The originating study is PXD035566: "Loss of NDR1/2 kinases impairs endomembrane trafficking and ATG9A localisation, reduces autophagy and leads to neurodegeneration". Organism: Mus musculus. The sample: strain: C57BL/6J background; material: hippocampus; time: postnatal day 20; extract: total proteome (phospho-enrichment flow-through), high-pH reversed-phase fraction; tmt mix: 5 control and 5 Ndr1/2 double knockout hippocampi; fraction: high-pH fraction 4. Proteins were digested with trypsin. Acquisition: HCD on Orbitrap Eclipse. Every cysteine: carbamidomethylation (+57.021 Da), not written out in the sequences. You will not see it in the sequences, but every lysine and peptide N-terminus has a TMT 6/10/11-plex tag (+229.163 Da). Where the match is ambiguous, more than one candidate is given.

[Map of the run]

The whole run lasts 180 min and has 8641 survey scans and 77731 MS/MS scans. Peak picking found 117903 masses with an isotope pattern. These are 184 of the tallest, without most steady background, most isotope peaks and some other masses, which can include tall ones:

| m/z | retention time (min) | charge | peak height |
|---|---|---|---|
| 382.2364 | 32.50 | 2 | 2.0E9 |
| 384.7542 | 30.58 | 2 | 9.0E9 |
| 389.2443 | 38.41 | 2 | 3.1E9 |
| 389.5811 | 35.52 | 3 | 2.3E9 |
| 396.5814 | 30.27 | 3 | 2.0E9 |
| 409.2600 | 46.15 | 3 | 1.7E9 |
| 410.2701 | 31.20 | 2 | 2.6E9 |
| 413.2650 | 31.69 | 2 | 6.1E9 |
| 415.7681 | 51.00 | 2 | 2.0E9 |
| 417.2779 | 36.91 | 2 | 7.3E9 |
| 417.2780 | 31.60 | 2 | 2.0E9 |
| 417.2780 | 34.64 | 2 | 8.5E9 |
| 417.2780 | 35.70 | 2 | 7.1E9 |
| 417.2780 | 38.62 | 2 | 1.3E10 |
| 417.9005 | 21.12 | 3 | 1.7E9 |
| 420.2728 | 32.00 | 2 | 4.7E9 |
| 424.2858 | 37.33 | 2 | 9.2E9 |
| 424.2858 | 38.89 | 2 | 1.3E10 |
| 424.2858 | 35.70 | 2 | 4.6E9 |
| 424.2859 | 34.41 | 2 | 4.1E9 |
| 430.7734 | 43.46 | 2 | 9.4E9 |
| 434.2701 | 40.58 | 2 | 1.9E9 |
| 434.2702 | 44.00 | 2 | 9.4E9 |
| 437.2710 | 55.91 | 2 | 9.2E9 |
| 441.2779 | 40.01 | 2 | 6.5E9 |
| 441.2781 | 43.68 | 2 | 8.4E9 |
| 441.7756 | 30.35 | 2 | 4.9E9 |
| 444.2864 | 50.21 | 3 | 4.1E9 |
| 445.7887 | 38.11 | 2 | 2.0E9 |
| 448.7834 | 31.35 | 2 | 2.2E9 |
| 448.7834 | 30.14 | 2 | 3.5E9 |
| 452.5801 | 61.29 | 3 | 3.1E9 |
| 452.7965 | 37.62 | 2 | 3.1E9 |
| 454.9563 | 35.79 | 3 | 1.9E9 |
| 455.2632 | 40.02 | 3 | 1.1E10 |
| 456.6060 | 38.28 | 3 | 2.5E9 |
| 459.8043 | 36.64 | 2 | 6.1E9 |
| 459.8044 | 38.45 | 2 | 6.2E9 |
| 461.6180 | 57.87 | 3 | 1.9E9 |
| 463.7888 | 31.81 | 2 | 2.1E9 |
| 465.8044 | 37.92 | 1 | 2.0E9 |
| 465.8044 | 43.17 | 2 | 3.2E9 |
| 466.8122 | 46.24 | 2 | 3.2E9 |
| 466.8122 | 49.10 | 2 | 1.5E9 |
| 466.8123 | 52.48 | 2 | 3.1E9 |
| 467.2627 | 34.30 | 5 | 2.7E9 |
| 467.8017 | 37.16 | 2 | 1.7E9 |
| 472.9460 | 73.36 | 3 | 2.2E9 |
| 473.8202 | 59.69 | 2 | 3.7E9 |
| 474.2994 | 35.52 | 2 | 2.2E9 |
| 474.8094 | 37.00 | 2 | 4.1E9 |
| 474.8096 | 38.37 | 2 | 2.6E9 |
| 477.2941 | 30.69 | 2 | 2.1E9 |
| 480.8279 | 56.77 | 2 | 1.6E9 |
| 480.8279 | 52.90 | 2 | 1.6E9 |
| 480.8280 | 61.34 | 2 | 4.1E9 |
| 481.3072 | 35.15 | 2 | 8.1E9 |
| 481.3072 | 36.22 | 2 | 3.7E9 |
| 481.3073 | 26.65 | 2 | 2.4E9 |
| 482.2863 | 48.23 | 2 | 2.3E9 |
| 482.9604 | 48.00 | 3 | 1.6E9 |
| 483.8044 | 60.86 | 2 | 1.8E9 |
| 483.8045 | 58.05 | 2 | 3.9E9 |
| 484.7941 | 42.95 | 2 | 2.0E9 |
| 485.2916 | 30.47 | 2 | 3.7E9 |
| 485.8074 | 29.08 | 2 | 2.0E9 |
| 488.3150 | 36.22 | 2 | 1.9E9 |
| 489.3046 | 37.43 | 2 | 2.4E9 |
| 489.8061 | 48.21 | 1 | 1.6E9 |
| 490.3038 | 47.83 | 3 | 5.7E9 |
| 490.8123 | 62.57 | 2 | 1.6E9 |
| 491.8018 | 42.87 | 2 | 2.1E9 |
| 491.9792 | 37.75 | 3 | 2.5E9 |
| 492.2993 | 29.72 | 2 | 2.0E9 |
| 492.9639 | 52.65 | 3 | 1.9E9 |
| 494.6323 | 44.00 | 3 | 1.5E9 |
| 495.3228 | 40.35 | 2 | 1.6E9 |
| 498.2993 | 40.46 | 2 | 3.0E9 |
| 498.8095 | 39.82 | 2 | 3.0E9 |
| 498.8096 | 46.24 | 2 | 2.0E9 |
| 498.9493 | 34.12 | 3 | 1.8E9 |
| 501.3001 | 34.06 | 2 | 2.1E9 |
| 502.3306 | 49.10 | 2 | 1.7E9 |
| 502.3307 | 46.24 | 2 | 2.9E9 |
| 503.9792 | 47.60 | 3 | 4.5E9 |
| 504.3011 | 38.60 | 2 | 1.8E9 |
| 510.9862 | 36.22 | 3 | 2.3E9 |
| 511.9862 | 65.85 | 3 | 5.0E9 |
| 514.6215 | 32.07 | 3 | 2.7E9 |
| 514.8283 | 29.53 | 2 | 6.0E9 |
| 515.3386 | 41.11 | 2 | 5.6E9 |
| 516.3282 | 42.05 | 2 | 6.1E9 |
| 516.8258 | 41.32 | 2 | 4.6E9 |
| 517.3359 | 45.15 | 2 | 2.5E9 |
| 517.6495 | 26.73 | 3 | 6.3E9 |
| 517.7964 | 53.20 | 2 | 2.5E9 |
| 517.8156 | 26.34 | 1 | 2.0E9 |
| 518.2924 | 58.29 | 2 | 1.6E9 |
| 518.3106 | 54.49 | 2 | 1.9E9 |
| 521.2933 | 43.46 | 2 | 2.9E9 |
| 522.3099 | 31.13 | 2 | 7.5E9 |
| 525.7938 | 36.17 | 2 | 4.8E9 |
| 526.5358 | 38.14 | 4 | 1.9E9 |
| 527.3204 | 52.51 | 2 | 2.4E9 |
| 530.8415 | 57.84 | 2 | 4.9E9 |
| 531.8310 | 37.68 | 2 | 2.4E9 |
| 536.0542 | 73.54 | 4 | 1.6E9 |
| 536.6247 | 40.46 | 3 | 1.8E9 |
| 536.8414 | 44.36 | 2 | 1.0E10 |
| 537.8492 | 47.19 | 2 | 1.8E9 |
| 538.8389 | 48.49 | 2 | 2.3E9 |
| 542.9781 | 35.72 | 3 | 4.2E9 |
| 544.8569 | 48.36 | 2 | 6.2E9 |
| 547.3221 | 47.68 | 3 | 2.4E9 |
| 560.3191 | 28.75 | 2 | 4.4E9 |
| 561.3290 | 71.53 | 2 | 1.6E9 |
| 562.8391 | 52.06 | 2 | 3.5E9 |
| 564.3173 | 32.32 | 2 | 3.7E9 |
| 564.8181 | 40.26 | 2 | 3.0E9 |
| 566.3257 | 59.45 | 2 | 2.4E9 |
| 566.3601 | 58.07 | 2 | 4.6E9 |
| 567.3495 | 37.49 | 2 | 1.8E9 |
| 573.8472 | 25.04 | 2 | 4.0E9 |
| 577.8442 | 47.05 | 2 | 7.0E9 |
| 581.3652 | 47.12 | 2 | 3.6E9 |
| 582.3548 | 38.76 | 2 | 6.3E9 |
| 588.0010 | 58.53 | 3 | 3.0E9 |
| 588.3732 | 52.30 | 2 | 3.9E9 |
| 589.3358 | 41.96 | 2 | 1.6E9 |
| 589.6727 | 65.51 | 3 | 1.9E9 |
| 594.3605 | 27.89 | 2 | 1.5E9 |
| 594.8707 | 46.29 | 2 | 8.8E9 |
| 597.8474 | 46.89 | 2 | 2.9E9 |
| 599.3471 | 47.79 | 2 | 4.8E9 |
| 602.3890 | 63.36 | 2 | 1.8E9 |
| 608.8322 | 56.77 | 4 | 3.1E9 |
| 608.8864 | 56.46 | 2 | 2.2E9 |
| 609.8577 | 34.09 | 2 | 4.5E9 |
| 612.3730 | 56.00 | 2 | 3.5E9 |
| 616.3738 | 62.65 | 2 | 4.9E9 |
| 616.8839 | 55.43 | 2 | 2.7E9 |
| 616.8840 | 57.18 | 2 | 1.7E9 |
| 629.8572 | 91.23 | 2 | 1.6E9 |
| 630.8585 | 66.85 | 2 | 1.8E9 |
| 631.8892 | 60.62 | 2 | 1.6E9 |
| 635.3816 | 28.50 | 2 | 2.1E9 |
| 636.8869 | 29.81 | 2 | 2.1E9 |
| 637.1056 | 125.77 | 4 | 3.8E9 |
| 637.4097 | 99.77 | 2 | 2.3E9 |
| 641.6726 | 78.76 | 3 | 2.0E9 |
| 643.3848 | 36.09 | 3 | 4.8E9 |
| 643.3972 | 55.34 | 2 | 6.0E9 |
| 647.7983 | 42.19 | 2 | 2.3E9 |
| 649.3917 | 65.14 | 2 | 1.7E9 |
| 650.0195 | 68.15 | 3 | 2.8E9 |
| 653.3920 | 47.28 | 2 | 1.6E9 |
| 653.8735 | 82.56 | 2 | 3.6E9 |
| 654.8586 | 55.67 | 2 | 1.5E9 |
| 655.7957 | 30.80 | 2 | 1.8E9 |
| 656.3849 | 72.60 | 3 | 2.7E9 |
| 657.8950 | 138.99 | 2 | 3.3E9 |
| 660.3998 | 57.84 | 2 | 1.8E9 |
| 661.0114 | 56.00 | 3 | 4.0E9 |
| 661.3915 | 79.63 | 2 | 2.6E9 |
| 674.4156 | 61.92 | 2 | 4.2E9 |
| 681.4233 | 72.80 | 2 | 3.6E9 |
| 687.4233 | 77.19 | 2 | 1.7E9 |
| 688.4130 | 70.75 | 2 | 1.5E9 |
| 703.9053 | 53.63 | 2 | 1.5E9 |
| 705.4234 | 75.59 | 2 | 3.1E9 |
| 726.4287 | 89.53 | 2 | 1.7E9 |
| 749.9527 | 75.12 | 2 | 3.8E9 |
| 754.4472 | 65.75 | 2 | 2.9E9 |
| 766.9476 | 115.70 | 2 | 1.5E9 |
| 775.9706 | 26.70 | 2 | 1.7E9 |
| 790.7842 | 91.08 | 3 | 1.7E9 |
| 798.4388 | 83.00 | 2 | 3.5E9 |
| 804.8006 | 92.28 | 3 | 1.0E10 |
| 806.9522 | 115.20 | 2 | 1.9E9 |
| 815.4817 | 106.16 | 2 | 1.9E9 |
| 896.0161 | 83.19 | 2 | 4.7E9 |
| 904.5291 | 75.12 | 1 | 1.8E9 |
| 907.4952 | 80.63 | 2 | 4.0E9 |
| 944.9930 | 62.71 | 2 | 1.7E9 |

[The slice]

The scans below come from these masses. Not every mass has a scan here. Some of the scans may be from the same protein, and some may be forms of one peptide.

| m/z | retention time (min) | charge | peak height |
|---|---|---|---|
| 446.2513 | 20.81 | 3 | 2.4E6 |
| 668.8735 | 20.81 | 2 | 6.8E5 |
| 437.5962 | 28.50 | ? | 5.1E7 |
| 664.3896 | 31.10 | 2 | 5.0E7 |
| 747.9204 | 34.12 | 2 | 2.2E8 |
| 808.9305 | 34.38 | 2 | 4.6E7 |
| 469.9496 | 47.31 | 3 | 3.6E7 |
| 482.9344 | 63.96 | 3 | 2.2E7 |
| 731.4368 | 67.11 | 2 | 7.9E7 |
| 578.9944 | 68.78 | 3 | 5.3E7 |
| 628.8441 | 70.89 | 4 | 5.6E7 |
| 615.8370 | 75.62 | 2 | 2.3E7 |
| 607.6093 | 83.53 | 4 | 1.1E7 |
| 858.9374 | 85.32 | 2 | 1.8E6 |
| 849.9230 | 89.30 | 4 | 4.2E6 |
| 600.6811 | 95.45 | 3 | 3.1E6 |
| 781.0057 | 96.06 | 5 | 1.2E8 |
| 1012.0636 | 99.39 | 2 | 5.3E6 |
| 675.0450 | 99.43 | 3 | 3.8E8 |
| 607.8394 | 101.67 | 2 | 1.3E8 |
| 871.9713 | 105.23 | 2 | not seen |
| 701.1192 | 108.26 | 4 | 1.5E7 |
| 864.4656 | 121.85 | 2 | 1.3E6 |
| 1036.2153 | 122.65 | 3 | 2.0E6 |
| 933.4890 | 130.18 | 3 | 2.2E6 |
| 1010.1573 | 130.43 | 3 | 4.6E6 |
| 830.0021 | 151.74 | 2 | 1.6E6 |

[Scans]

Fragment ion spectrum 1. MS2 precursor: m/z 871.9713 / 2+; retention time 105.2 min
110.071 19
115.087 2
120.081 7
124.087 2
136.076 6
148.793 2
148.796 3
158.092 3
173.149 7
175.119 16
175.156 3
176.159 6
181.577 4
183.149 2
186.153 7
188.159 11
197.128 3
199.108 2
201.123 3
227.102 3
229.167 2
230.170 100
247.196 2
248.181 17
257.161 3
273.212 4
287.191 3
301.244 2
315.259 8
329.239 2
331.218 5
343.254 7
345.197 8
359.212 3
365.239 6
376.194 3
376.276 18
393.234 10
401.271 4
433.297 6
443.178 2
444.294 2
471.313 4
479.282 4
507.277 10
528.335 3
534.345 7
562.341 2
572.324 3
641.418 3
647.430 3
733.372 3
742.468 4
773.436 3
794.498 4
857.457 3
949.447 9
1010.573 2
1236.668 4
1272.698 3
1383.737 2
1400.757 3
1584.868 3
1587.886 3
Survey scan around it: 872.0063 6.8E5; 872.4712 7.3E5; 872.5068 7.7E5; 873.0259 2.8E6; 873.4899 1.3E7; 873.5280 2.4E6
Plausible peptides: unknown

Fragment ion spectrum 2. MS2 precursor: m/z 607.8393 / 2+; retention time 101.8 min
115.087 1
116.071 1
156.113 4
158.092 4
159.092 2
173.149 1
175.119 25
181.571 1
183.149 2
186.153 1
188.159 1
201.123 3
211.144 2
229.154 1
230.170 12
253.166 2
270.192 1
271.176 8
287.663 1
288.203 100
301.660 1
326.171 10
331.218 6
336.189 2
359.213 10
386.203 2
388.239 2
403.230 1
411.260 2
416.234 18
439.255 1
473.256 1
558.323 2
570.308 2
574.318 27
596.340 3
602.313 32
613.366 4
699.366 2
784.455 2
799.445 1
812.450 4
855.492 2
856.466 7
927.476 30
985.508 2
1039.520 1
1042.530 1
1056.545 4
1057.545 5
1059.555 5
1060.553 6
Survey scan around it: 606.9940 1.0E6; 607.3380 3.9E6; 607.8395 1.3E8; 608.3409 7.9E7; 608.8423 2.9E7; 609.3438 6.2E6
Plausible peptides:
  EGWPLDIR (confidence 0.99)
Source protein: Aconitate hydratase, mitochondrial (Aco2, Q99KI0)
Assignments:
158.092 → y1-NH3
159.092 → W immonium
175.119 → y1
183.149 → internal PL-CO
211.144 → internal PL
230.170 → whole tag
270.192 → y2-H2O
271.176 → y2-NH3
288.203 → y2
326.171 → internal PLD
331.218 → a1
359.213 → b1
386.203 → y3-NH3
388.239 → a2
403.230 → y3
416.234 → b2
439.255 → internal PLDI
574.318 → a3
596.340 → y5-NH3
602.313 → b3
613.366 → y5
699.366 → b4
784.455 → a5
799.445 → y6
812.450 → b5
856.466 → y7
927.476 → b6

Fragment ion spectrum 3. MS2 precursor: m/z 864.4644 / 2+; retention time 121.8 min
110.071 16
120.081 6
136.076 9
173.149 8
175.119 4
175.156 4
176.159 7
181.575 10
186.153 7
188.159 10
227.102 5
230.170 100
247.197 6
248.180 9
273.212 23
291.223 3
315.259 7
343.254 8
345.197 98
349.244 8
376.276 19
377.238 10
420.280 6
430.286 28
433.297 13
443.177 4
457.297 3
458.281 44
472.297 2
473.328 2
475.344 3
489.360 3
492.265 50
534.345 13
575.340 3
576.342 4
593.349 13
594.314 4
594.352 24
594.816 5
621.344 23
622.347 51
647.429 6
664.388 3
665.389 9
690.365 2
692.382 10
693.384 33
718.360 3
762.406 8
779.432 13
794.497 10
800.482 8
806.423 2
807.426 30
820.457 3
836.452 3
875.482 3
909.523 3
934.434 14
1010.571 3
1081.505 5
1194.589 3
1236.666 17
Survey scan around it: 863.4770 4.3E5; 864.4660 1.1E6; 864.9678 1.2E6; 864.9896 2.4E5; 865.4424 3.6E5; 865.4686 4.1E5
Plausible peptides:
  FN[Deamidated]PETDFLTGK (confidence 0.99)
Source protein: Aconitate hydratase, mitochondrial (Aco2, Q99KI0)
Assignments:
120.081 → F immonium
230.170 → whole tag
349.244 → a1
376.276 → y1
377.238 → b1
433.297 → y2
443.177 → internal N[Deamidated]PET
492.265 → b2
534.345 → y3
647.429 → y4
690.365 → a4
718.360 → b4
794.497 → y5
909.523 → y6
934.434 → b6
1010.571 → y7
1081.505 → b7
1194.589 → b8
1236.666 → y9

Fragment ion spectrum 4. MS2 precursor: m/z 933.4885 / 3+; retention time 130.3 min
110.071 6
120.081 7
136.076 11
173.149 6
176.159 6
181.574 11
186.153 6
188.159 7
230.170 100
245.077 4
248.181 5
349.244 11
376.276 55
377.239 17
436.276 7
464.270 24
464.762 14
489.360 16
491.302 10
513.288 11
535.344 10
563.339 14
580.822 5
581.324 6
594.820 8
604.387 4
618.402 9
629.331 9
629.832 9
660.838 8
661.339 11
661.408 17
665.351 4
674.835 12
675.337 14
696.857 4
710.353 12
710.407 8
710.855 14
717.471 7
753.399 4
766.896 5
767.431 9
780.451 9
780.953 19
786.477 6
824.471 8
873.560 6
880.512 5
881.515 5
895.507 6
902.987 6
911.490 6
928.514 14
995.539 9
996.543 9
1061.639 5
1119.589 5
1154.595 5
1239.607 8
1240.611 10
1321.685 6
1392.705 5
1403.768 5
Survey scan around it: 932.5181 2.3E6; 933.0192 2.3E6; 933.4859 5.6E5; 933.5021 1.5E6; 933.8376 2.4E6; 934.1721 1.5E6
Plausible peptides:
  RNGSGINPYCALIEEAYGLDK (confidence 0.99)
Source protein: Importin subunit alpha-5 (Kpna1, Q60960)
Assignments:
136.076 → Y immonium
230.170 → whole tag
376.276 → y1
464.762 → b7++
491.302 → y2
513.288 → b8++
594.820 → b9++
604.387 → y3
661.408 → y4
674.835 → b10++
675.337 → b10++ 13C
710.353 → b11++
710.855 → b11++ 13C
766.896 → b12++
824.471 → y5
895.507 → y6
911.490 → b7-NH3
928.514 → b7
Likely co-fragmented peptide: FSVFGIDEDERNVSTGVVELK/3 at m/z 933.50, with b2 464.270, y2 489.360, b3 563.339, y3 618.402, b4 710.407, y4 717.471, b5 767.431, y6 873.560, b6 880.512, b7 995.539, y8 1061.639, b9 1239.607

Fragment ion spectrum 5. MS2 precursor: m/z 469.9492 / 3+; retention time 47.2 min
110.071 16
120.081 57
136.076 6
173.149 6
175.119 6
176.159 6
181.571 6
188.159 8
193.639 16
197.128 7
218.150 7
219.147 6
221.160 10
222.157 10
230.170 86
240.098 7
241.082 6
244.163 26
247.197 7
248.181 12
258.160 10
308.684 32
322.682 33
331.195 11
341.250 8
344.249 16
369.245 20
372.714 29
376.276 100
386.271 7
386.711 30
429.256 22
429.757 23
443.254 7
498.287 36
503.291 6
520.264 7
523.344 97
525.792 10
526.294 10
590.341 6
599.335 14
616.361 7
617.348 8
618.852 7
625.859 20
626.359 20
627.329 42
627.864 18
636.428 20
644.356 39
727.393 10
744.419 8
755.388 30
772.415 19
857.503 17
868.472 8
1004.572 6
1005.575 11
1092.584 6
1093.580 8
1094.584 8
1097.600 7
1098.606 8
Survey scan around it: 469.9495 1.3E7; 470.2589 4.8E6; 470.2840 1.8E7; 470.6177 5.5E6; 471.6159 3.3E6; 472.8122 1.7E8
Plausible peptides:
  REEQLFK (confidence 0.99)
Source protein: Importin subunit alpha-5 (Kpna1, Q60960)
Assignments:
120.081 → F immonium
193.639 → b1++
230.170 → whole tag
258.160 → b2++
322.682 → b3++
376.276 → y1
386.271 → b1
386.711 → b4++
443.254 → b5++
498.287 → b2-NH3
523.344 → y2
616.361 → a3
627.329 → b3-NH3
636.428 → y3
644.356 → b3
744.419 → a4
755.388 → b4-NH3
772.415 → b4
868.472 → b5-NH3

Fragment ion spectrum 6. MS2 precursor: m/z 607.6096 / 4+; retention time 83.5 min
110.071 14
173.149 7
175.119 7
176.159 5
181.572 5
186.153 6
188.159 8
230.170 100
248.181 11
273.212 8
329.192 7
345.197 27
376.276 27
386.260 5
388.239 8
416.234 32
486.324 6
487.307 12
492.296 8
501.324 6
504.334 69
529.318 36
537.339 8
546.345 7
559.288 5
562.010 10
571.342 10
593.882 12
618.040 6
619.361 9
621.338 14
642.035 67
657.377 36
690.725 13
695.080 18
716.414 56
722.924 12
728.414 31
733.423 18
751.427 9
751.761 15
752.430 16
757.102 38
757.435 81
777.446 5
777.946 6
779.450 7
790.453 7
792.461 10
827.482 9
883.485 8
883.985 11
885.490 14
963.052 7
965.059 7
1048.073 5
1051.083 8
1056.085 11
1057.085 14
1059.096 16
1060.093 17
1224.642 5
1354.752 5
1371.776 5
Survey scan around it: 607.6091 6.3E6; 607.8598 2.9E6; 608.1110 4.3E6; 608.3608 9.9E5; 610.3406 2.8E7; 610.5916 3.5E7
Plausible peptides:
  DALQAVREELKPDQK (confidence 0.99)
Source protein: Signal recognition particle subunit SRP68 (Srp68, Q8BMA6)
Assignments:
230.170 → whole tag
345.197 → b1
376.276 → y1
388.239 → a2
416.234 → b2
486.324 → y2-H2O
487.307 → y2-NH3
492.296 → b7++
501.324 → a3
504.334 → y2
529.318 → b3
537.339 → y5++
571.342 → b11+++
593.882 → y6++
619.361 → y3
621.338 → b9++
642.035 → b13+++
657.377 → b4
695.080 → y14+++
716.414 → y4
722.924 → y8++
728.414 → b5
792.461 → y9-NH3++
827.482 → b6
1224.642 → b9-NH3
1354.752 → b10

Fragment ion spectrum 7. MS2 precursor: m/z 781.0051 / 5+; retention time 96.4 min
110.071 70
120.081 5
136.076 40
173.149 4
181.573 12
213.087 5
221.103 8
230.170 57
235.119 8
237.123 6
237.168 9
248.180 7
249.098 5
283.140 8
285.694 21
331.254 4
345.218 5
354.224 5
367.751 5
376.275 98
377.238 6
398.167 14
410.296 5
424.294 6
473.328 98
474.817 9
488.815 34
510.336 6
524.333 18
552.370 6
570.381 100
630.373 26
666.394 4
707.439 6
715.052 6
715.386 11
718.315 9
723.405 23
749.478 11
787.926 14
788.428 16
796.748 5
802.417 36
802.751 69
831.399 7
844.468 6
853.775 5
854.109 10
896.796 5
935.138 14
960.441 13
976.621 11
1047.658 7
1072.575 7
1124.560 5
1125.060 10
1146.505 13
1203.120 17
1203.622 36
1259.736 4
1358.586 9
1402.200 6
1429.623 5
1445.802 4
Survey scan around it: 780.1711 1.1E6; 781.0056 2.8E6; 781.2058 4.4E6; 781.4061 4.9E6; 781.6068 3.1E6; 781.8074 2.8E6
Plausible peptides:
  FKLEAPDADELPRSDFDPGQDTYQHPPK (confidence 0.99)
Source protein: Aconitate hydratase, mitochondrial (Aco2, Q99KI0)
Assignments:
110.071 → H immonium
120.081 → F immonium
136.076 → Y immonium
213.087 → internal PD
230.170 → whole tag
235.119 → internal HP
237.168 → y2++
283.140 → internal PGQ
285.694 → y3++
354.224 → y4++
367.751 → b2++
376.275 → y1
377.238 → b1
398.167 → internal DPGQ
424.294 → b3++
473.328 → y2
488.815 → b4++
524.333 → b5++
552.370 → y3-H2O
570.381 → y3
630.373 → b7++
707.439 → y4
715.052 → b15+++
715.386 → b15+++ 13C
718.315 → internal PRSDFD
723.405 → b9++
787.926 → b10++
788.428 → b10++ 13C
802.417 → b17+++
802.751 → b17+++ 13C
844.468 → b11++
853.775 → b19+++
854.109 → b19+++ 13C
976.621 → b4
1047.658 → b5
1203.120 → b17++
1203.622 → b17++ 13C
1259.736 → b7
1445.802 → b9

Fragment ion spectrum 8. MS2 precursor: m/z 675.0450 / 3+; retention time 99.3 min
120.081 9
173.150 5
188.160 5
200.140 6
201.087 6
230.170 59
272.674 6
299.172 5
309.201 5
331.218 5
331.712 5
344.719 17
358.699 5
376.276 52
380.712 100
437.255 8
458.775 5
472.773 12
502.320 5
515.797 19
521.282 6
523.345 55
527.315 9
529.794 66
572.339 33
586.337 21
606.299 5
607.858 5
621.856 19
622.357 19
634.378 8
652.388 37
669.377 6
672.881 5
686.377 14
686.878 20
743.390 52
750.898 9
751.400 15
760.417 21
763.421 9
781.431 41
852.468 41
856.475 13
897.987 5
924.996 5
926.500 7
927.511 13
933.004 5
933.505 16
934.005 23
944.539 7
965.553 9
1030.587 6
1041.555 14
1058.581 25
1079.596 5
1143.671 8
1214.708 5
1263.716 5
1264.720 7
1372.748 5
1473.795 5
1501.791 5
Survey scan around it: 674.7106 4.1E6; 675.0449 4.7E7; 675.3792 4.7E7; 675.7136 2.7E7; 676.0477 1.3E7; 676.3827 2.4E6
Plausible peptides:
  TGRTDIANLAEEFK (confidence 0.99)
Source protein: Aconitate hydratase, mitochondrial (Aco2, Q99KI0)
Assignments:
120.081 → F immonium
201.087 → internal AE
230.170 → whole tag
272.674 → b3++
299.172 → internal IAN
331.218 → b1
376.276 → y1
380.712 → b5++
437.255 → b6++
472.773 → b7++
521.282 → b8-NH3++
523.345 → y2
527.315 → b3-NH3
529.794 → b8++
586.337 → b9++
621.856 → b10++
622.357 → b10++ 13C
634.378 → y3-H2O
652.388 → y3
669.377 → p-NH3+++
686.377 → b11++
686.878 → b11++ 13C
743.390 → b5-NH3
750.898 → b12++
751.400 → b12++ 13C
760.417 → b5
763.421 → y4-H2O
781.431 → y4
852.468 → y5
856.475 → b6-NH3
927.511 → b7-NH3
944.539 → b7
965.553 → y6
1030.587 → a8
1041.555 → b8-NH3
1058.581 → b8
1079.596 → y7
1263.716 → y9
1264.720 → y9 13C

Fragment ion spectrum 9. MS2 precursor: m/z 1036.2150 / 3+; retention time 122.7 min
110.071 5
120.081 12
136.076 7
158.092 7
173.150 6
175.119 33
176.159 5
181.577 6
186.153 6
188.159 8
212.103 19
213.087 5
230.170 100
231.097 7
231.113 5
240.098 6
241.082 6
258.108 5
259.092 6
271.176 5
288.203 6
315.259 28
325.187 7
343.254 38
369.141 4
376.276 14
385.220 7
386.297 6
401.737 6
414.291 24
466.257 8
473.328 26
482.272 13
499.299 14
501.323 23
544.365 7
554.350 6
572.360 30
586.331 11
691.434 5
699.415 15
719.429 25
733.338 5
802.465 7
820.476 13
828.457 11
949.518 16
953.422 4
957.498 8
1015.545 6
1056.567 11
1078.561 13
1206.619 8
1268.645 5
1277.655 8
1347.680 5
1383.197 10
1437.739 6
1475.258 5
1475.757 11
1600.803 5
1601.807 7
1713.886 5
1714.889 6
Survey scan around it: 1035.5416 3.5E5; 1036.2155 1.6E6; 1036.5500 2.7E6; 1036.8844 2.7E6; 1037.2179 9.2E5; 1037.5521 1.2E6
Plausible peptides:
  LASAFTEEQAVLYNQRVEEISPNIR (confidence 0.99)
Source protein: Signal recognition particle subunit SRP68 (Srp68, Q8BMA6)
Assignments:
120.081 → F immonium
136.076 → Y immonium
158.092 → y1-NH3
175.119 → y1
212.103 → internal PN
213.087 → internal TE-H2O
230.170 → whole tag
231.097 → internal TE
240.098 → internal EQ-H2O
241.082 → internal EE-H2O
258.108 → internal EQ
259.092 → internal EE
271.176 → y2-NH3
288.203 → y2
315.259 → a1
325.187 → internal PNI
343.254 → b1
385.220 → y3-NH3
386.297 → a2
414.291 → b2
473.328 → a3
482.272 → y4-NH3
499.299 → y4
501.323 → b3
544.365 → a4
554.350 → b4-H2O
572.360 → b4
586.331 → y5
691.434 → a5
699.415 → y6
719.429 → b5
802.465 → b6-H2O
820.476 → b6
828.457 → y7
949.518 → b7
957.498 → y8
1056.567 → y9
1078.561 → b8
1206.619 → b9
1277.655 → b10
1437.739 → y12-NH3
1600.803 → y13-NH3
1601.807 → y13-NH3 13C
1713.886 → y14-NH3
1714.889 → y14-NH3 13C

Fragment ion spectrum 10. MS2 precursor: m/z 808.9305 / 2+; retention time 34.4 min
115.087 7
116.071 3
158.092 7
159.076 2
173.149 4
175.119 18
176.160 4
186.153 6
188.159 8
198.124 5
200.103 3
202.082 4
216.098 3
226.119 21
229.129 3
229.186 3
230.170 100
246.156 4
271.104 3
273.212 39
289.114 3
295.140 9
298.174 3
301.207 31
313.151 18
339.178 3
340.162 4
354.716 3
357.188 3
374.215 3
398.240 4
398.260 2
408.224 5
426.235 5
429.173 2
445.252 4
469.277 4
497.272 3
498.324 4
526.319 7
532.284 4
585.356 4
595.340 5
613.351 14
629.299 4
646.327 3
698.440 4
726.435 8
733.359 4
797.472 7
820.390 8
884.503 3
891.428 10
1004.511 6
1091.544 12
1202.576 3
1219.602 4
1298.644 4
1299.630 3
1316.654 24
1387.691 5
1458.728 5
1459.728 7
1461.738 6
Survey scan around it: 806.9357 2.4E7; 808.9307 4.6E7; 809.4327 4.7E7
Plausible peptides:
  APQSLASSNSAQAR (confidence 0.99)
Source protein: Neuronal migration protein doublecortin (Dcx, O88809)
Assignments:
158.092 → y1-NH3
159.076 → internal AS
175.119 → y1
198.124 → internal PQ-CO
200.103 → internal AQ
202.082 → internal SN
216.098 → internal QS
226.119 → internal PQ
229.129 → y2-NH3
230.170 → whole tag
246.156 → y2
271.104 → internal SSN-H2O
273.212 → a1
289.114 → internal SSN
295.140 → internal PQS-H2O
301.207 → b1
313.151 → internal PQS
357.188 → y3-NH3
374.215 → y3
398.260 → b2
426.235 → internal PQSL
445.252 → y4
497.272 → internal PQSLA
498.324 → a3
526.319 → b3
532.284 → y5
585.356 → a4
595.340 → b4-H2O
613.351 → b4
629.299 → y6-NH3
646.327 → y6
698.440 → a5
726.435 → b5
733.359 → y7
797.472 → b6
820.390 → y8
884.503 → b7
891.428 → y9
1004.511 → y10
1091.544 → y11
1202.576 → y12-NH3
1219.602 → y12
1298.644 → y13-H2O
1299.630 → y13-NH3
1316.654 → y13

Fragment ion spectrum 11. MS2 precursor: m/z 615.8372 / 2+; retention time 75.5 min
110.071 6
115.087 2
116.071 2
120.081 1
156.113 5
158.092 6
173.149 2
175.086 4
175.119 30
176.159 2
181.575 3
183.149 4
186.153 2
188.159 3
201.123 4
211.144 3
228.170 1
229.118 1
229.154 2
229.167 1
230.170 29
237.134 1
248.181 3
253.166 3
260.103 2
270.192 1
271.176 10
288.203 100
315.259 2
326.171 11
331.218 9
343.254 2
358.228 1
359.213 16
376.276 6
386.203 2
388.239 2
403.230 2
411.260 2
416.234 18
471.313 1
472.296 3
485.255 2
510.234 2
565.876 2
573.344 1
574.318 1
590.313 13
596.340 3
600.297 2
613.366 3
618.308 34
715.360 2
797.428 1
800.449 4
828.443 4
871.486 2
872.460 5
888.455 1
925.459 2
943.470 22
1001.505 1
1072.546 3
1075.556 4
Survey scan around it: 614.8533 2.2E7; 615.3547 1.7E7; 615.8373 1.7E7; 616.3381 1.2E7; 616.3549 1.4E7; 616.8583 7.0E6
Against scan 2, the neutral mass is about 16.00 Da heavier. Recurring here: that scan's b1, b2, y1, y2, y3 and y5. Moved by the same mass: scan 2's b3 to 618.308, b4 to 715.360, b5 to 828.443, b6 to 943.470, y7 to 872.460.
Plausible peptides:
  EGW[Oxidation]PLDIR (confidence 0.90)
Source protein: Aconitate hydratase, mitochondrial (Aco2, Q99KI0)
Assignments:
158.092 → y1-NH3
175.119 → y1
183.149 → internal PL-CO
201.123 → internal LD-CO
211.144 → internal PL
229.118 → internal LD
230.170 → whole tag
260.103 → internal GW[Oxidation]
270.192 → y2-H2O
271.176 → y2-NH3
288.203 → y2
326.171 → internal PLD
331.218 → a1
359.213 → b1
386.203 → y3-NH3
388.239 → a2
403.230 → y3
416.234 → b2
590.313 → a3
596.340 → y5-NH3
600.297 → b3-H2O
613.366 → y5
618.308 → b3
715.360 → b4
797.428 → y6-H2O
800.449 → a5
828.443 → b5
872.460 → y7
925.459 → b6-H2O
943.470 → b6

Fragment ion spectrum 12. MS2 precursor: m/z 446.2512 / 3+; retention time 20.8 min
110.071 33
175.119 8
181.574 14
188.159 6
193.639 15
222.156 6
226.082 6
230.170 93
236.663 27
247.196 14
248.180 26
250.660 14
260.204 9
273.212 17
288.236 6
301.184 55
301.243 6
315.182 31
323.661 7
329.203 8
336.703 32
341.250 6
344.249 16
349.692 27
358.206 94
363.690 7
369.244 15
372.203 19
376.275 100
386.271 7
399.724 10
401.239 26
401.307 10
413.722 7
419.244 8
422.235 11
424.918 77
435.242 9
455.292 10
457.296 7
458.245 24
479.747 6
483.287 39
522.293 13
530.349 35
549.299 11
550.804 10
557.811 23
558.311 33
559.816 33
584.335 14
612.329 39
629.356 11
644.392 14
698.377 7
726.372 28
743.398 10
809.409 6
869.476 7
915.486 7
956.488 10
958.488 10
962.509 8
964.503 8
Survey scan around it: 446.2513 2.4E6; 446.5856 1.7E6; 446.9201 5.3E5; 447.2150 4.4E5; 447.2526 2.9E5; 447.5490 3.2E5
Plausible peptides:
  RNENM[Oxidation]AK (confidence 0.98)
Source protein: Signal recognition particle subunit SRP68 (Srp68, Q8BMA6)
Assignments:
193.639 → b1++
230.170 → whole tag
250.660 → b2++
315.182 → b3++
363.690 → b4-NH3++
372.203 → b4++
376.275 → y1
386.271 → b1
424.918 → p-CH4SO+++
483.287 → b2-NH3
530.349 → y3-CH4SO
612.329 → b3-NH3
629.356 → b3
644.392 → y4-CH4SO
726.372 → b4-NH3
743.398 → b4

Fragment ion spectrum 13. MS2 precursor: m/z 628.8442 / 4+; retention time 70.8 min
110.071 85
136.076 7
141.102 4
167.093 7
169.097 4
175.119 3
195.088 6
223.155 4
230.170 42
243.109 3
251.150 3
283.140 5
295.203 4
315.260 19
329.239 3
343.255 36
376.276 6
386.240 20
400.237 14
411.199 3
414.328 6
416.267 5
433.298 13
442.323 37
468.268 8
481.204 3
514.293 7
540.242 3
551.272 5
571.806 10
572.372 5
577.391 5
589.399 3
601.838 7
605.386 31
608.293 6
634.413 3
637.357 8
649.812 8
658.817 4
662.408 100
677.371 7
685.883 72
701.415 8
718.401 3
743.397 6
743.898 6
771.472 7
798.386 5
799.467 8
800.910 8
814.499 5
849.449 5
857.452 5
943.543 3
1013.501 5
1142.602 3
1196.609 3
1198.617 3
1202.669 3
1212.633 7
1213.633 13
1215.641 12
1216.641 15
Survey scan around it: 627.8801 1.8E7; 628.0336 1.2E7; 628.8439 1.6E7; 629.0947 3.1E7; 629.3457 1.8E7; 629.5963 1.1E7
Plausible peptides:
  IVYGHLDDPANQEIERGK (confidence 0.99)
Source protein: Aconitate hydratase, mitochondrial (Aco2, Q99KI0)
Assignments:
110.071 → H immonium
136.076 → Y immonium
141.102 → internal PA-CO
167.093 → internal GH-CO
169.097 → internal PA
195.088 → internal GH
223.155 → internal HL-CO
230.170 → whole tag
243.109 → internal NQ
251.150 → internal HL
283.140 → internal PAN
295.203 → y3++
315.260 → a1
343.255 → b1
376.276 → y1
400.237 → b5++
411.199 → internal PANQ
414.328 → a2
416.267 → y5++
433.298 → y2
442.323 → b2
481.204 → internal HLDD
514.293 → b7++
540.242 → internal PANQE
571.806 → b8++
572.372 → y3-NH3
577.391 → a3
589.399 → y3
601.838 → y8++
605.386 → b3
634.413 → a4
637.357 → y9++
662.408 → b4
677.371 → y10-NH3++
685.883 → y10++
701.415 → y4-NH3
743.397 → y11++
743.898 → y11++ 13C
771.472 → a5
799.467 → b5
800.910 → y12++
814.499 → y5-NH3
857.452 → y13++
943.543 → y6-NH3
1142.602 → b8
1202.669 → y8

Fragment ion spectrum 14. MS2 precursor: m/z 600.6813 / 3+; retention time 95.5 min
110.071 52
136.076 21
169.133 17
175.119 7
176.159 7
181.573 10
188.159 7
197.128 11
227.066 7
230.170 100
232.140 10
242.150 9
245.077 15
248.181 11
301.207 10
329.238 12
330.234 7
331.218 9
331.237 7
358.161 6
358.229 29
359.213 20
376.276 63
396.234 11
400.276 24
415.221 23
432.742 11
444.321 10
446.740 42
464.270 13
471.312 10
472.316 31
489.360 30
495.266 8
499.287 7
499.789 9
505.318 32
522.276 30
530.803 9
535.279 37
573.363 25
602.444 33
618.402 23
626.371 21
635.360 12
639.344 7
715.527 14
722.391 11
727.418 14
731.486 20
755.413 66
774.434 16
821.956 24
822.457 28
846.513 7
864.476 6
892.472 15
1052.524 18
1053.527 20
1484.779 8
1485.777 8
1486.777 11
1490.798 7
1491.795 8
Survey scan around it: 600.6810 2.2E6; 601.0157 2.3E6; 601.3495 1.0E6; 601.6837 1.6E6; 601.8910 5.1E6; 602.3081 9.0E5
Plausible peptides:
  EYIRYDLLEK (confidence 0.99)
Source protein: Aconitate hydratase, mitochondrial (Aco2, Q99KI0)
Assignments:
136.076 → Y immonium
230.170 → whole tag
331.218 → a1
359.213 → b1
376.276 → y1
396.234 → b4++
505.318 → y2
522.276 → b2
535.279 → b6++
618.402 → y3
635.360 → b3
731.486 → y4
774.434 → b4-NH3
846.513 → y5
1052.524 → b6-NH3
1053.527 → b6-NH3 13C

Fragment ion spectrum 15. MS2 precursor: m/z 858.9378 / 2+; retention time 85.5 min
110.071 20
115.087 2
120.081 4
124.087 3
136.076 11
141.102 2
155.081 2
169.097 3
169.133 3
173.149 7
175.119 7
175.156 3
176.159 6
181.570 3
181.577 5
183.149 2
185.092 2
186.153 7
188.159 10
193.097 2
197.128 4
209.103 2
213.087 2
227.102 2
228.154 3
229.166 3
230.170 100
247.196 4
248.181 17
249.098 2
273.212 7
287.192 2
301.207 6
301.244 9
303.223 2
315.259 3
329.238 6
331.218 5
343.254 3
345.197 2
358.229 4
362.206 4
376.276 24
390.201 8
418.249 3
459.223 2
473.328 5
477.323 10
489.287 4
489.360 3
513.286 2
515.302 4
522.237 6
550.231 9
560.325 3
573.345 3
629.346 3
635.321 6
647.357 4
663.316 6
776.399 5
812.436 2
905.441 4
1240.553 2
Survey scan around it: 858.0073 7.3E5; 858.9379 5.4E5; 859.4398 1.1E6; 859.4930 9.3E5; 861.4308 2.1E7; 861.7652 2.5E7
Plausible peptides:
  CCLLEGYDTK (confidence 0.99)
Source protein: Early estrogen-induced gene 1 protein (Eeig1, Q78T81)
Assignments:
136.076 → Y immonium
230.170 → whole tag
362.206 → a1
376.276 → y1
390.201 → b1
477.323 → y2
522.237 → a2
550.231 → b2
635.321 → a3
663.316 → b3
776.399 → b4
812.436 → y5
905.441 → b5
1240.553 → b8

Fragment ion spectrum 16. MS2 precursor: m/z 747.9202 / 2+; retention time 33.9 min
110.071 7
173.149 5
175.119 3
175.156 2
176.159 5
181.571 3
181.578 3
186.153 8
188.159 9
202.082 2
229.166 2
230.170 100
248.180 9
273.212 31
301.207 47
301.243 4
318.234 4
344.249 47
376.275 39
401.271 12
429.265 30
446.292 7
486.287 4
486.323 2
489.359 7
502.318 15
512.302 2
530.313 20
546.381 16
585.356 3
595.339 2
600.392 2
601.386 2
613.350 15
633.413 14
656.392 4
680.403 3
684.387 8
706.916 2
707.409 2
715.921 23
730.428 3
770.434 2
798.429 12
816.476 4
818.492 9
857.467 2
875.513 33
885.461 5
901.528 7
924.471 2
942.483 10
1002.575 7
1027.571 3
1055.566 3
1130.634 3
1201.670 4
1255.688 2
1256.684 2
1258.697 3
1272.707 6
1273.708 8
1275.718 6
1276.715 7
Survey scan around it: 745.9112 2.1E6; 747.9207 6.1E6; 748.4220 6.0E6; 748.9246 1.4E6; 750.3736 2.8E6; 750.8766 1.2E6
Plausible peptides:
  AQTM[Oxidation]ANSGIK (confidence 0.99)
Source protein: Aminoacyl tRNA synthase complex-interacting multifunctional protein 1 (Aimp1, P31230)
Assignments:
230.170 → whole tag
273.212 → a1
301.207 → b1
376.275 → y1
401.271 → a2
429.265 → b2
489.359 → y2
502.318 → a3
512.302 → b3-H2O
530.313 → b3
546.381 → y3
613.350 → b4-CH4SO
633.413 → y4
684.387 → b5-CH4SO
715.921 → p-CH4SO++
730.428 → y5-NH3
798.429 → b6-CH4SO
818.492 → y6
885.461 → b7-CH4SO
901.528 → y7-CH4SO
942.483 → b8-CH4SO
1002.575 → y8-CH4SO
1055.566 → b9-CH4SO
1130.634 → y9-CH4SO

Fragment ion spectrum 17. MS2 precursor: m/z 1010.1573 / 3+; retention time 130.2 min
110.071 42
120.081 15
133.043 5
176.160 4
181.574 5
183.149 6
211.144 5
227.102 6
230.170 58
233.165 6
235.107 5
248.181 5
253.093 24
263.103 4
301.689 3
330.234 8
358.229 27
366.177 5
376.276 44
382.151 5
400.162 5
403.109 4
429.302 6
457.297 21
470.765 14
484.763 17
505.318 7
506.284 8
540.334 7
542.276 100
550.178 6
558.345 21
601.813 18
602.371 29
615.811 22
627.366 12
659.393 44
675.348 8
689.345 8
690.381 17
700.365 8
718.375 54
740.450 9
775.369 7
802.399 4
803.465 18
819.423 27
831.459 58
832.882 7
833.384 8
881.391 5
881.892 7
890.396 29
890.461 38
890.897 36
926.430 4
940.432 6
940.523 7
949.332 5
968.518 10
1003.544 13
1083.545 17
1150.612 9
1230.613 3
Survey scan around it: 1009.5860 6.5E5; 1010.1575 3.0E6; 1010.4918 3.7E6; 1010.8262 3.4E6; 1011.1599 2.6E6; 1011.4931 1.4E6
Plausible peptides:
  QVTCLHDFFGDDDVFIACGPEK (confidence 0.99)
Source protein: Neuronal migration protein doublecortin (Dcx, O88809)
Assignments:
110.071 → H immonium
120.081 → F immonium
133.043 → C(cam) immonium
227.102 → internal PE
230.170 → whole tag
235.107 → internal DF-CO
253.093 → internal HD
263.103 → internal DF
301.689 → y3++
330.234 → a1
358.229 → b1
366.177 → internal LHD
376.276 → y1
400.162 → internal HDF
403.109 → internal GDDD
429.302 → a2
457.297 → b2
484.763 → b6++
505.318 → y2
540.334 → b3-H2O
542.276 → b7++
558.345 → b3
602.371 → y3
615.811 → b8++
659.393 → y4
689.345 → b9++
690.381 → a4
700.365 → b4-H2O
718.375 → b4
775.369 → b11++
802.399 → y5-NH3
803.465 → a5
819.423 → y5
831.459 → b5
832.882 → b12++
833.384 → b12++ 13C
881.391 → b13-H2O++
881.892 → b13-H2O++ 13C
890.396 → b13++
890.461 → y6
890.897 → b13++ 13C
940.523 → a6
968.518 → b6
1003.544 → y7
1083.545 → b7
1150.612 → y8
1230.613 → b8

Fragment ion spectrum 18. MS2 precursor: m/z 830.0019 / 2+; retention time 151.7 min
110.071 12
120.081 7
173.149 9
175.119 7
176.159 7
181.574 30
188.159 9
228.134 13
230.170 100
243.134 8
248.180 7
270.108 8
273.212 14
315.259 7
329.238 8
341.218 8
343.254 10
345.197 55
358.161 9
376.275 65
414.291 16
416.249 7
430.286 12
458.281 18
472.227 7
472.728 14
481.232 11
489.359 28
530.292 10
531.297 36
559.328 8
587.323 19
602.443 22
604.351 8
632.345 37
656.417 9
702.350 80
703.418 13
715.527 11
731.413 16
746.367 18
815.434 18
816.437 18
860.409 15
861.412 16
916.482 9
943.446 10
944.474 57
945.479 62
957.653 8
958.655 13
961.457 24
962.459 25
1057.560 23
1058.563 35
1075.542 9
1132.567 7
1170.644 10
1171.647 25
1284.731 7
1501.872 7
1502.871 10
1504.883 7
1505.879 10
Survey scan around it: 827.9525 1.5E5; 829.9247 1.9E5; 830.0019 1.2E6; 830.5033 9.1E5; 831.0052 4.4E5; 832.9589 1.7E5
Plausible peptides:
  DLEDLQ[Deamidated]ILIK (confidence 0.99)
Source protein: Aconitate hydratase, mitochondrial (Aco2, Q99KI0)
Assignments:
230.170 → whole tag
345.197 → b1
358.161 → internal LED
376.275 → y1
430.286 → a2
458.281 → b2
489.359 → y2
559.328 → a3
587.323 → b3
602.443 → y3
702.350 → b4
715.527 → y4
815.434 → b5
816.437 → b5 13C
916.482 → a6
944.474 → b6
945.479 → b6 13C
957.653 → y6
1057.560 → b7
1170.644 → b8

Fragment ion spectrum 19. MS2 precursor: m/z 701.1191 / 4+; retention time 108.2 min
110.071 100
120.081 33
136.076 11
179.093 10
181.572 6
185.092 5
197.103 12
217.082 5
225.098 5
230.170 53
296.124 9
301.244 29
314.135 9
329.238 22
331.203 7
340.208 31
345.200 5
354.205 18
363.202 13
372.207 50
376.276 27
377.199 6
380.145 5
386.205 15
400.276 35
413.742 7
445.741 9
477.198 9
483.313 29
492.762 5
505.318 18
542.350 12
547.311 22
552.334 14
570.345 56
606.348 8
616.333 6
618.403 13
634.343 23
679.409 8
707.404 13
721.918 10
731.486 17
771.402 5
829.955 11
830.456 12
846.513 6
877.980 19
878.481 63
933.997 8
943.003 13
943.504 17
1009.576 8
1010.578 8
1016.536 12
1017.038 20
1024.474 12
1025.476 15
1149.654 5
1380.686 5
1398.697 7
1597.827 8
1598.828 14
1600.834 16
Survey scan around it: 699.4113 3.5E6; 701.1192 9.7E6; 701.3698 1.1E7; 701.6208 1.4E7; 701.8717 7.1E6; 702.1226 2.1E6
Against scan 14, this peptide measures about 1001.43 Da heavier. The peaks in common include that scan's y1, y2, y3, y4 and y5.
Plausible peptides:
  VAM[Oxidation]SHFEPSEYIRYDLLEK (confidence 0.99)
Source protein: Aconitate hydratase, mitochondrial (Aco2, Q99KI0)
Assignments:
110.071 → H immonium
120.081 → F immonium
136.076 → Y immonium
230.170 → whole tag
296.124 → internal EPS-H2O
301.244 → a1
314.135 → internal EPS
329.238 → b1
376.276 → y1
377.199 → b5-H2O++
380.145 → internal SEY
386.205 → b5++
400.276 → b2
477.198 → internal PSEY
483.313 → b3-CH4SO
505.318 → y2
547.311 → b3
570.345 → b4-CH4SO
606.348 → a4
616.333 → b4-H2O
618.403 → y3
634.343 → b4
707.404 → b5-CH4SO
731.486 → y4
771.402 → b5
846.513 → y5
877.980 → y12++
1009.576 → y6
1010.578 → y6 13C

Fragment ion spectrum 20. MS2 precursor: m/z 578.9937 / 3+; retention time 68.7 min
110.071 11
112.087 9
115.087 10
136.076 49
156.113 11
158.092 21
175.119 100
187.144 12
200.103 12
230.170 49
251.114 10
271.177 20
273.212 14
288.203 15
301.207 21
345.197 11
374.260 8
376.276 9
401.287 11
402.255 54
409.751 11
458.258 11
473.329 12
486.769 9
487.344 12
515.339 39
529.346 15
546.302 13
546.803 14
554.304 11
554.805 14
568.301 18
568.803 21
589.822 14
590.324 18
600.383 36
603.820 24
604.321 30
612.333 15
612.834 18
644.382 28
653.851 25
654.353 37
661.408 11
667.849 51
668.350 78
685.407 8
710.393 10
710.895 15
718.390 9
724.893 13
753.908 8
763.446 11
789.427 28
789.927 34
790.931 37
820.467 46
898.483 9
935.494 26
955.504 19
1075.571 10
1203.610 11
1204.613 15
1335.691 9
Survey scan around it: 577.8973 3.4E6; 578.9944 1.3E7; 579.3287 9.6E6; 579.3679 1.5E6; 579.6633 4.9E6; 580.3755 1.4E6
Plausible peptides:
  ATIERDGYAQILR (confidence 0.99)
Source protein: Aconitate hydratase, mitochondrial (Aco2, Q99KI0)
Assignments:
112.087 → R-NH3 immonium
136.076 → Y immonium
158.092 → y1-NH3
175.119 → y1
200.103 → internal AQ
230.170 → whole tag
271.177 → y2-NH3
273.212 → a1
288.203 → y2
301.207 → b1
374.260 → a2
401.287 → y3
402.255 → b2
458.258 → b6++
486.769 → b7++
487.344 → a3
515.339 → b3
529.346 → y4
546.302 → y9++
546.803 → y9++ 13C
568.301 → b8++
568.803 → b8++ 13C
600.383 → y5
603.820 → b9++
604.321 → b9++ 13C
644.382 → b4
667.849 → b10++
668.350 → b10++ 13C
763.446 → y6
820.467 → y7
898.483 → b6-NH3
935.494 → y8
955.504 → b7-NH3
1203.610 → y10-NH3
1204.613 → y10-NH3 13C

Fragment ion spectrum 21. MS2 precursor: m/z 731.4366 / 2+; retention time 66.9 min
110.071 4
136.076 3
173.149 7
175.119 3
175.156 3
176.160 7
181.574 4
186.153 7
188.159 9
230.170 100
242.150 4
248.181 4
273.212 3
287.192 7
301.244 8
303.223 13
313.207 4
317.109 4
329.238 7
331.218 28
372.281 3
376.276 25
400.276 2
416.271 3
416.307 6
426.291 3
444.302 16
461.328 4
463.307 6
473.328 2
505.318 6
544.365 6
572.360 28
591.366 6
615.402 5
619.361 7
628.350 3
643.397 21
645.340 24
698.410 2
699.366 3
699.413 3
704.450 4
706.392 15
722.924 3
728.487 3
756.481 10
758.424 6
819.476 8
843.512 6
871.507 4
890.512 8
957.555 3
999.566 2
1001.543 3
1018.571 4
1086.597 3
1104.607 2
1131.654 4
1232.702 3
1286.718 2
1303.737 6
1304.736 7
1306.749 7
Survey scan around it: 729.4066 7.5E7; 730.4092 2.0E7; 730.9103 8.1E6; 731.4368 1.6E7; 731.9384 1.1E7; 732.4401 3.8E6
Plausible peptides:
  TLQALSNEK (confidence 0.99)
Source protein: Neuronal migration protein doublecortin (Dcx, O88809)
Assignments:
230.170 → whole tag
242.150 → internal LQ
303.223 → a1
331.218 → b1
376.276 → y1
416.307 → a2
426.291 → b2-H2O
444.302 → b2
505.318 → y2
544.365 → a3
572.360 → b3
615.402 → a4
619.361 → y3
643.397 → b4
706.392 → y4
722.924 → p-NH3++
728.487 → a5
756.481 → b5
819.476 → y5
843.512 → b6
890.512 → y6
957.555 → b7
1001.543 → y7-NH3
1018.571 → y7
1086.597 → b8
1131.654 → y8

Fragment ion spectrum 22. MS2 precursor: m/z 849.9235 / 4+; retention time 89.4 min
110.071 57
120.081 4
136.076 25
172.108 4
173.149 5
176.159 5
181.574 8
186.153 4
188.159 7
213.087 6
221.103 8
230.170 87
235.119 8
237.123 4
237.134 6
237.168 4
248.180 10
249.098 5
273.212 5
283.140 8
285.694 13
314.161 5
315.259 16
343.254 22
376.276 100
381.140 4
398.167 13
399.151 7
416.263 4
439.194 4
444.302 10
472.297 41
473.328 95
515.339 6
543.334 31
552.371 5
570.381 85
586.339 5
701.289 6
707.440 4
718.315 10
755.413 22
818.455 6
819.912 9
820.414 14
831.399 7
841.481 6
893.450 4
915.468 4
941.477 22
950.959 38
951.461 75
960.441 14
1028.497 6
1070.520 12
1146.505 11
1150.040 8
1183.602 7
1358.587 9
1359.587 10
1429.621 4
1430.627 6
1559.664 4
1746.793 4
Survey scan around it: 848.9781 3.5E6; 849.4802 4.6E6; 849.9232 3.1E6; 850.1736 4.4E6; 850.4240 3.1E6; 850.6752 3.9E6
Against scan 7, this peptide measures about 504.32 Da lighter. Shared peaks include scan 7's y1, y2, y2++, y3, y3++ and y4. Moved by the same mass, divided by the ion's charge: scan 7's b4 to 472.297 (b2 here), b5 to 543.334 (b3 here), b7 to 755.413 (b5 here), b9 to 941.477 (b7 here), b17++ to 950.959 (b15++ here).
Plausible peptides:
  LEAPDADELPRSDFDPGQDTYQHPPK (confidence 0.99)
Source protein: Aconitate hydratase, mitochondrial (Aco2, Q99KI0)
Assignments:
110.071 → H immonium
120.081 → F immonium
136.076 → Y immonium
213.087 → internal PD
230.170 → whole tag
235.119 → internal HP
237.168 → y2++
283.140 → internal PGQ
285.694 → y3++
315.259 → a1
343.254 → b1
376.276 → y1
398.167 → internal DPGQ
399.151 → internal PDAD
444.302 → a2
472.297 → b2
473.328 → y2
515.339 → a3
543.334 → b3
552.371 → y3-H2O
570.381 → y3
707.440 → y4
718.315 → internal PRSDFD
755.413 → b5
819.912 → b13++
820.414 → b13++ 13C
893.450 → b14++
941.477 → b7
950.959 → b15++
951.461 → b15++ 13C
1070.520 → b8
1183.602 → b9

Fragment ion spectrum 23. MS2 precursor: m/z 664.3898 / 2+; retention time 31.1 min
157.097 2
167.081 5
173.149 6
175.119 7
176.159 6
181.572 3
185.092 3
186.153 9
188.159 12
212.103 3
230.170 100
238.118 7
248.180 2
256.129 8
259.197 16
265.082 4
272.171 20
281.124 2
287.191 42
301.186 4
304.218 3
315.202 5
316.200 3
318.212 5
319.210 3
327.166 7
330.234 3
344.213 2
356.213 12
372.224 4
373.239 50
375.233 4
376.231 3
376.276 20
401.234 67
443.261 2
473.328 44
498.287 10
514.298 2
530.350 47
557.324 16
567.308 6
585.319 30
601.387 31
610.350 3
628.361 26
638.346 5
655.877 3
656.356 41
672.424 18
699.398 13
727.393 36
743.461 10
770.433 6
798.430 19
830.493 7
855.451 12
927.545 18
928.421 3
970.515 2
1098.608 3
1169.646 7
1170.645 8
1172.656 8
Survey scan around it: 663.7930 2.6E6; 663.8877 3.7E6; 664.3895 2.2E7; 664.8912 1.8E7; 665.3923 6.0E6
Plausible peptides:
  GNPSAAAGPK (confidence 0.99)
Source protein: Neuronal migration protein doublecortin (Dcx, O88809)
Assignments:
157.097 → internal PS-CO
167.081 → internal PS-H2O
185.092 → internal PS
212.103 → internal NP
230.170 → whole tag
238.118 → internal PSA-H2O
256.129 → internal PSA
259.197 → a1
287.191 → b1
327.166 → internal PSAA
373.239 → a2
376.276 → y1
401.234 → b2
473.328 → y2
498.287 → b3
530.350 → y3
557.324 → a4
567.308 → b4-H2O
585.319 → b4
601.387 → y4
628.361 → a5
638.346 → b5-H2O
655.877 → p-NH3++
656.356 → b5
672.424 → y5
699.398 → a6
727.393 → b6
743.461 → y6
770.433 → a7
798.430 → b7
830.493 → y7
855.451 → b8
927.545 → y8

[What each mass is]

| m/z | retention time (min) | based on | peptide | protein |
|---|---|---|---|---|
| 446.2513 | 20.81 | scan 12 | RNENM[Oxidation]AK | Srp68 |
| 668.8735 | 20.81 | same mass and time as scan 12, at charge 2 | RNENM[Oxidation]AK | Srp68 |
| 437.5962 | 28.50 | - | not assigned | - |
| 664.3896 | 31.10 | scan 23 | GNPSAAAGPK | Dcx |
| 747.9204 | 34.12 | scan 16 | AQTM[Oxidation]ANSGIK | Aimp1 |
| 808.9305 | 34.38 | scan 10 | APQSLASSNSAQAR | Dcx |
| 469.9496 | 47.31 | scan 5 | REEQLFK | Kpna1 |
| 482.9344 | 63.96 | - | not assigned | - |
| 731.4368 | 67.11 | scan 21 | TLQALSNEK | Dcx |
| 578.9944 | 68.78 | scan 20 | ATIERDGYAQILR | Aco2 |
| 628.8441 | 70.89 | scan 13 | IVYGHLDDPANQEIERGK | Aco2 |
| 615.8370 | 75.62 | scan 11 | EGW[Oxidation]PLDIR | Aco2 |
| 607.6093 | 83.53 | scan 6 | DALQAVREELKPDQK | Srp68 |
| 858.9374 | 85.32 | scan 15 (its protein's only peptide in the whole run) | CCLLEGYDTK | Eeig1 (rests on one peptide) |
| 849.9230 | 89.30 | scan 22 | LEAPDADELPRSDFDPGQDTYQHPPK | Aco2 |
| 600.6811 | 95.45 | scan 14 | EYIRYDLLEK | Aco2 |
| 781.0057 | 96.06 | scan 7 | FKLEAPDADELPRSDFDPGQDTYQHPPK | Aco2 |
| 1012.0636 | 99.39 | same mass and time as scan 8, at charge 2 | TGRTDIANLAEEFK | Aco2 |
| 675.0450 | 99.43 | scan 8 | TGRTDIANLAEEFK | Aco2 |
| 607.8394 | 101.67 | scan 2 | EGWPLDIR | Aco2 |
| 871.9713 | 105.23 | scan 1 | not assigned | - |
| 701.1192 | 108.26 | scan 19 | VAM[Oxidation]SHFEPSEYIRYDLLEK | Aco2 |
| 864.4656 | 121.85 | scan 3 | FN[Deamidated]PETDFLTGK | Aco2 |
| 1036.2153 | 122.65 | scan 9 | LASAFTEEQAVLYNQRVEEISPNIR | Srp68 |
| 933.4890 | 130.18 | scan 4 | RNGSGINPYCALIEEAYGLDK | Kpna1 |
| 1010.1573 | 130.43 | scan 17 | QVTCLHDFFGDDDVFIACGPEK | Dcx |
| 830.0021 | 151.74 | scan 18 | DLEDLQ[Deamidated]ILIK | Aco2 |

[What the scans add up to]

- Scans 2, 3, 7, 8, 11, 13, 14, 18, 19, 20 and 22: 10 peptides of Aconitate hydratase, mitochondrial (Aco2, Q99KI0). These scans cover residues 32-50, 69-86, 310-323, 371-378, 425-437, 507-517, 522-549 and 578-587 of its 780 residues.
- Scans 4 and 5: 2 peptides of Importin subunit alpha-5 (Kpna1, Q60960). These scans cover residues 40-46 and 460-480 of its 538 residues.
- Scans 6, 9 and 12: 3 peptides of Signal recognition particle subunit SRP68 (Srp68, Q8BMA6). These scans cover residues 220-244, 345-359 and 393-399 of its 625 residues.
- Scans 10, 17, 21 and 23: 4 peptides of Neuronal migration protein doublecortin (Dcx, O88809). These scans cover residues 42-50, 158-171, 235-256 and 276-285 of its 366 residues.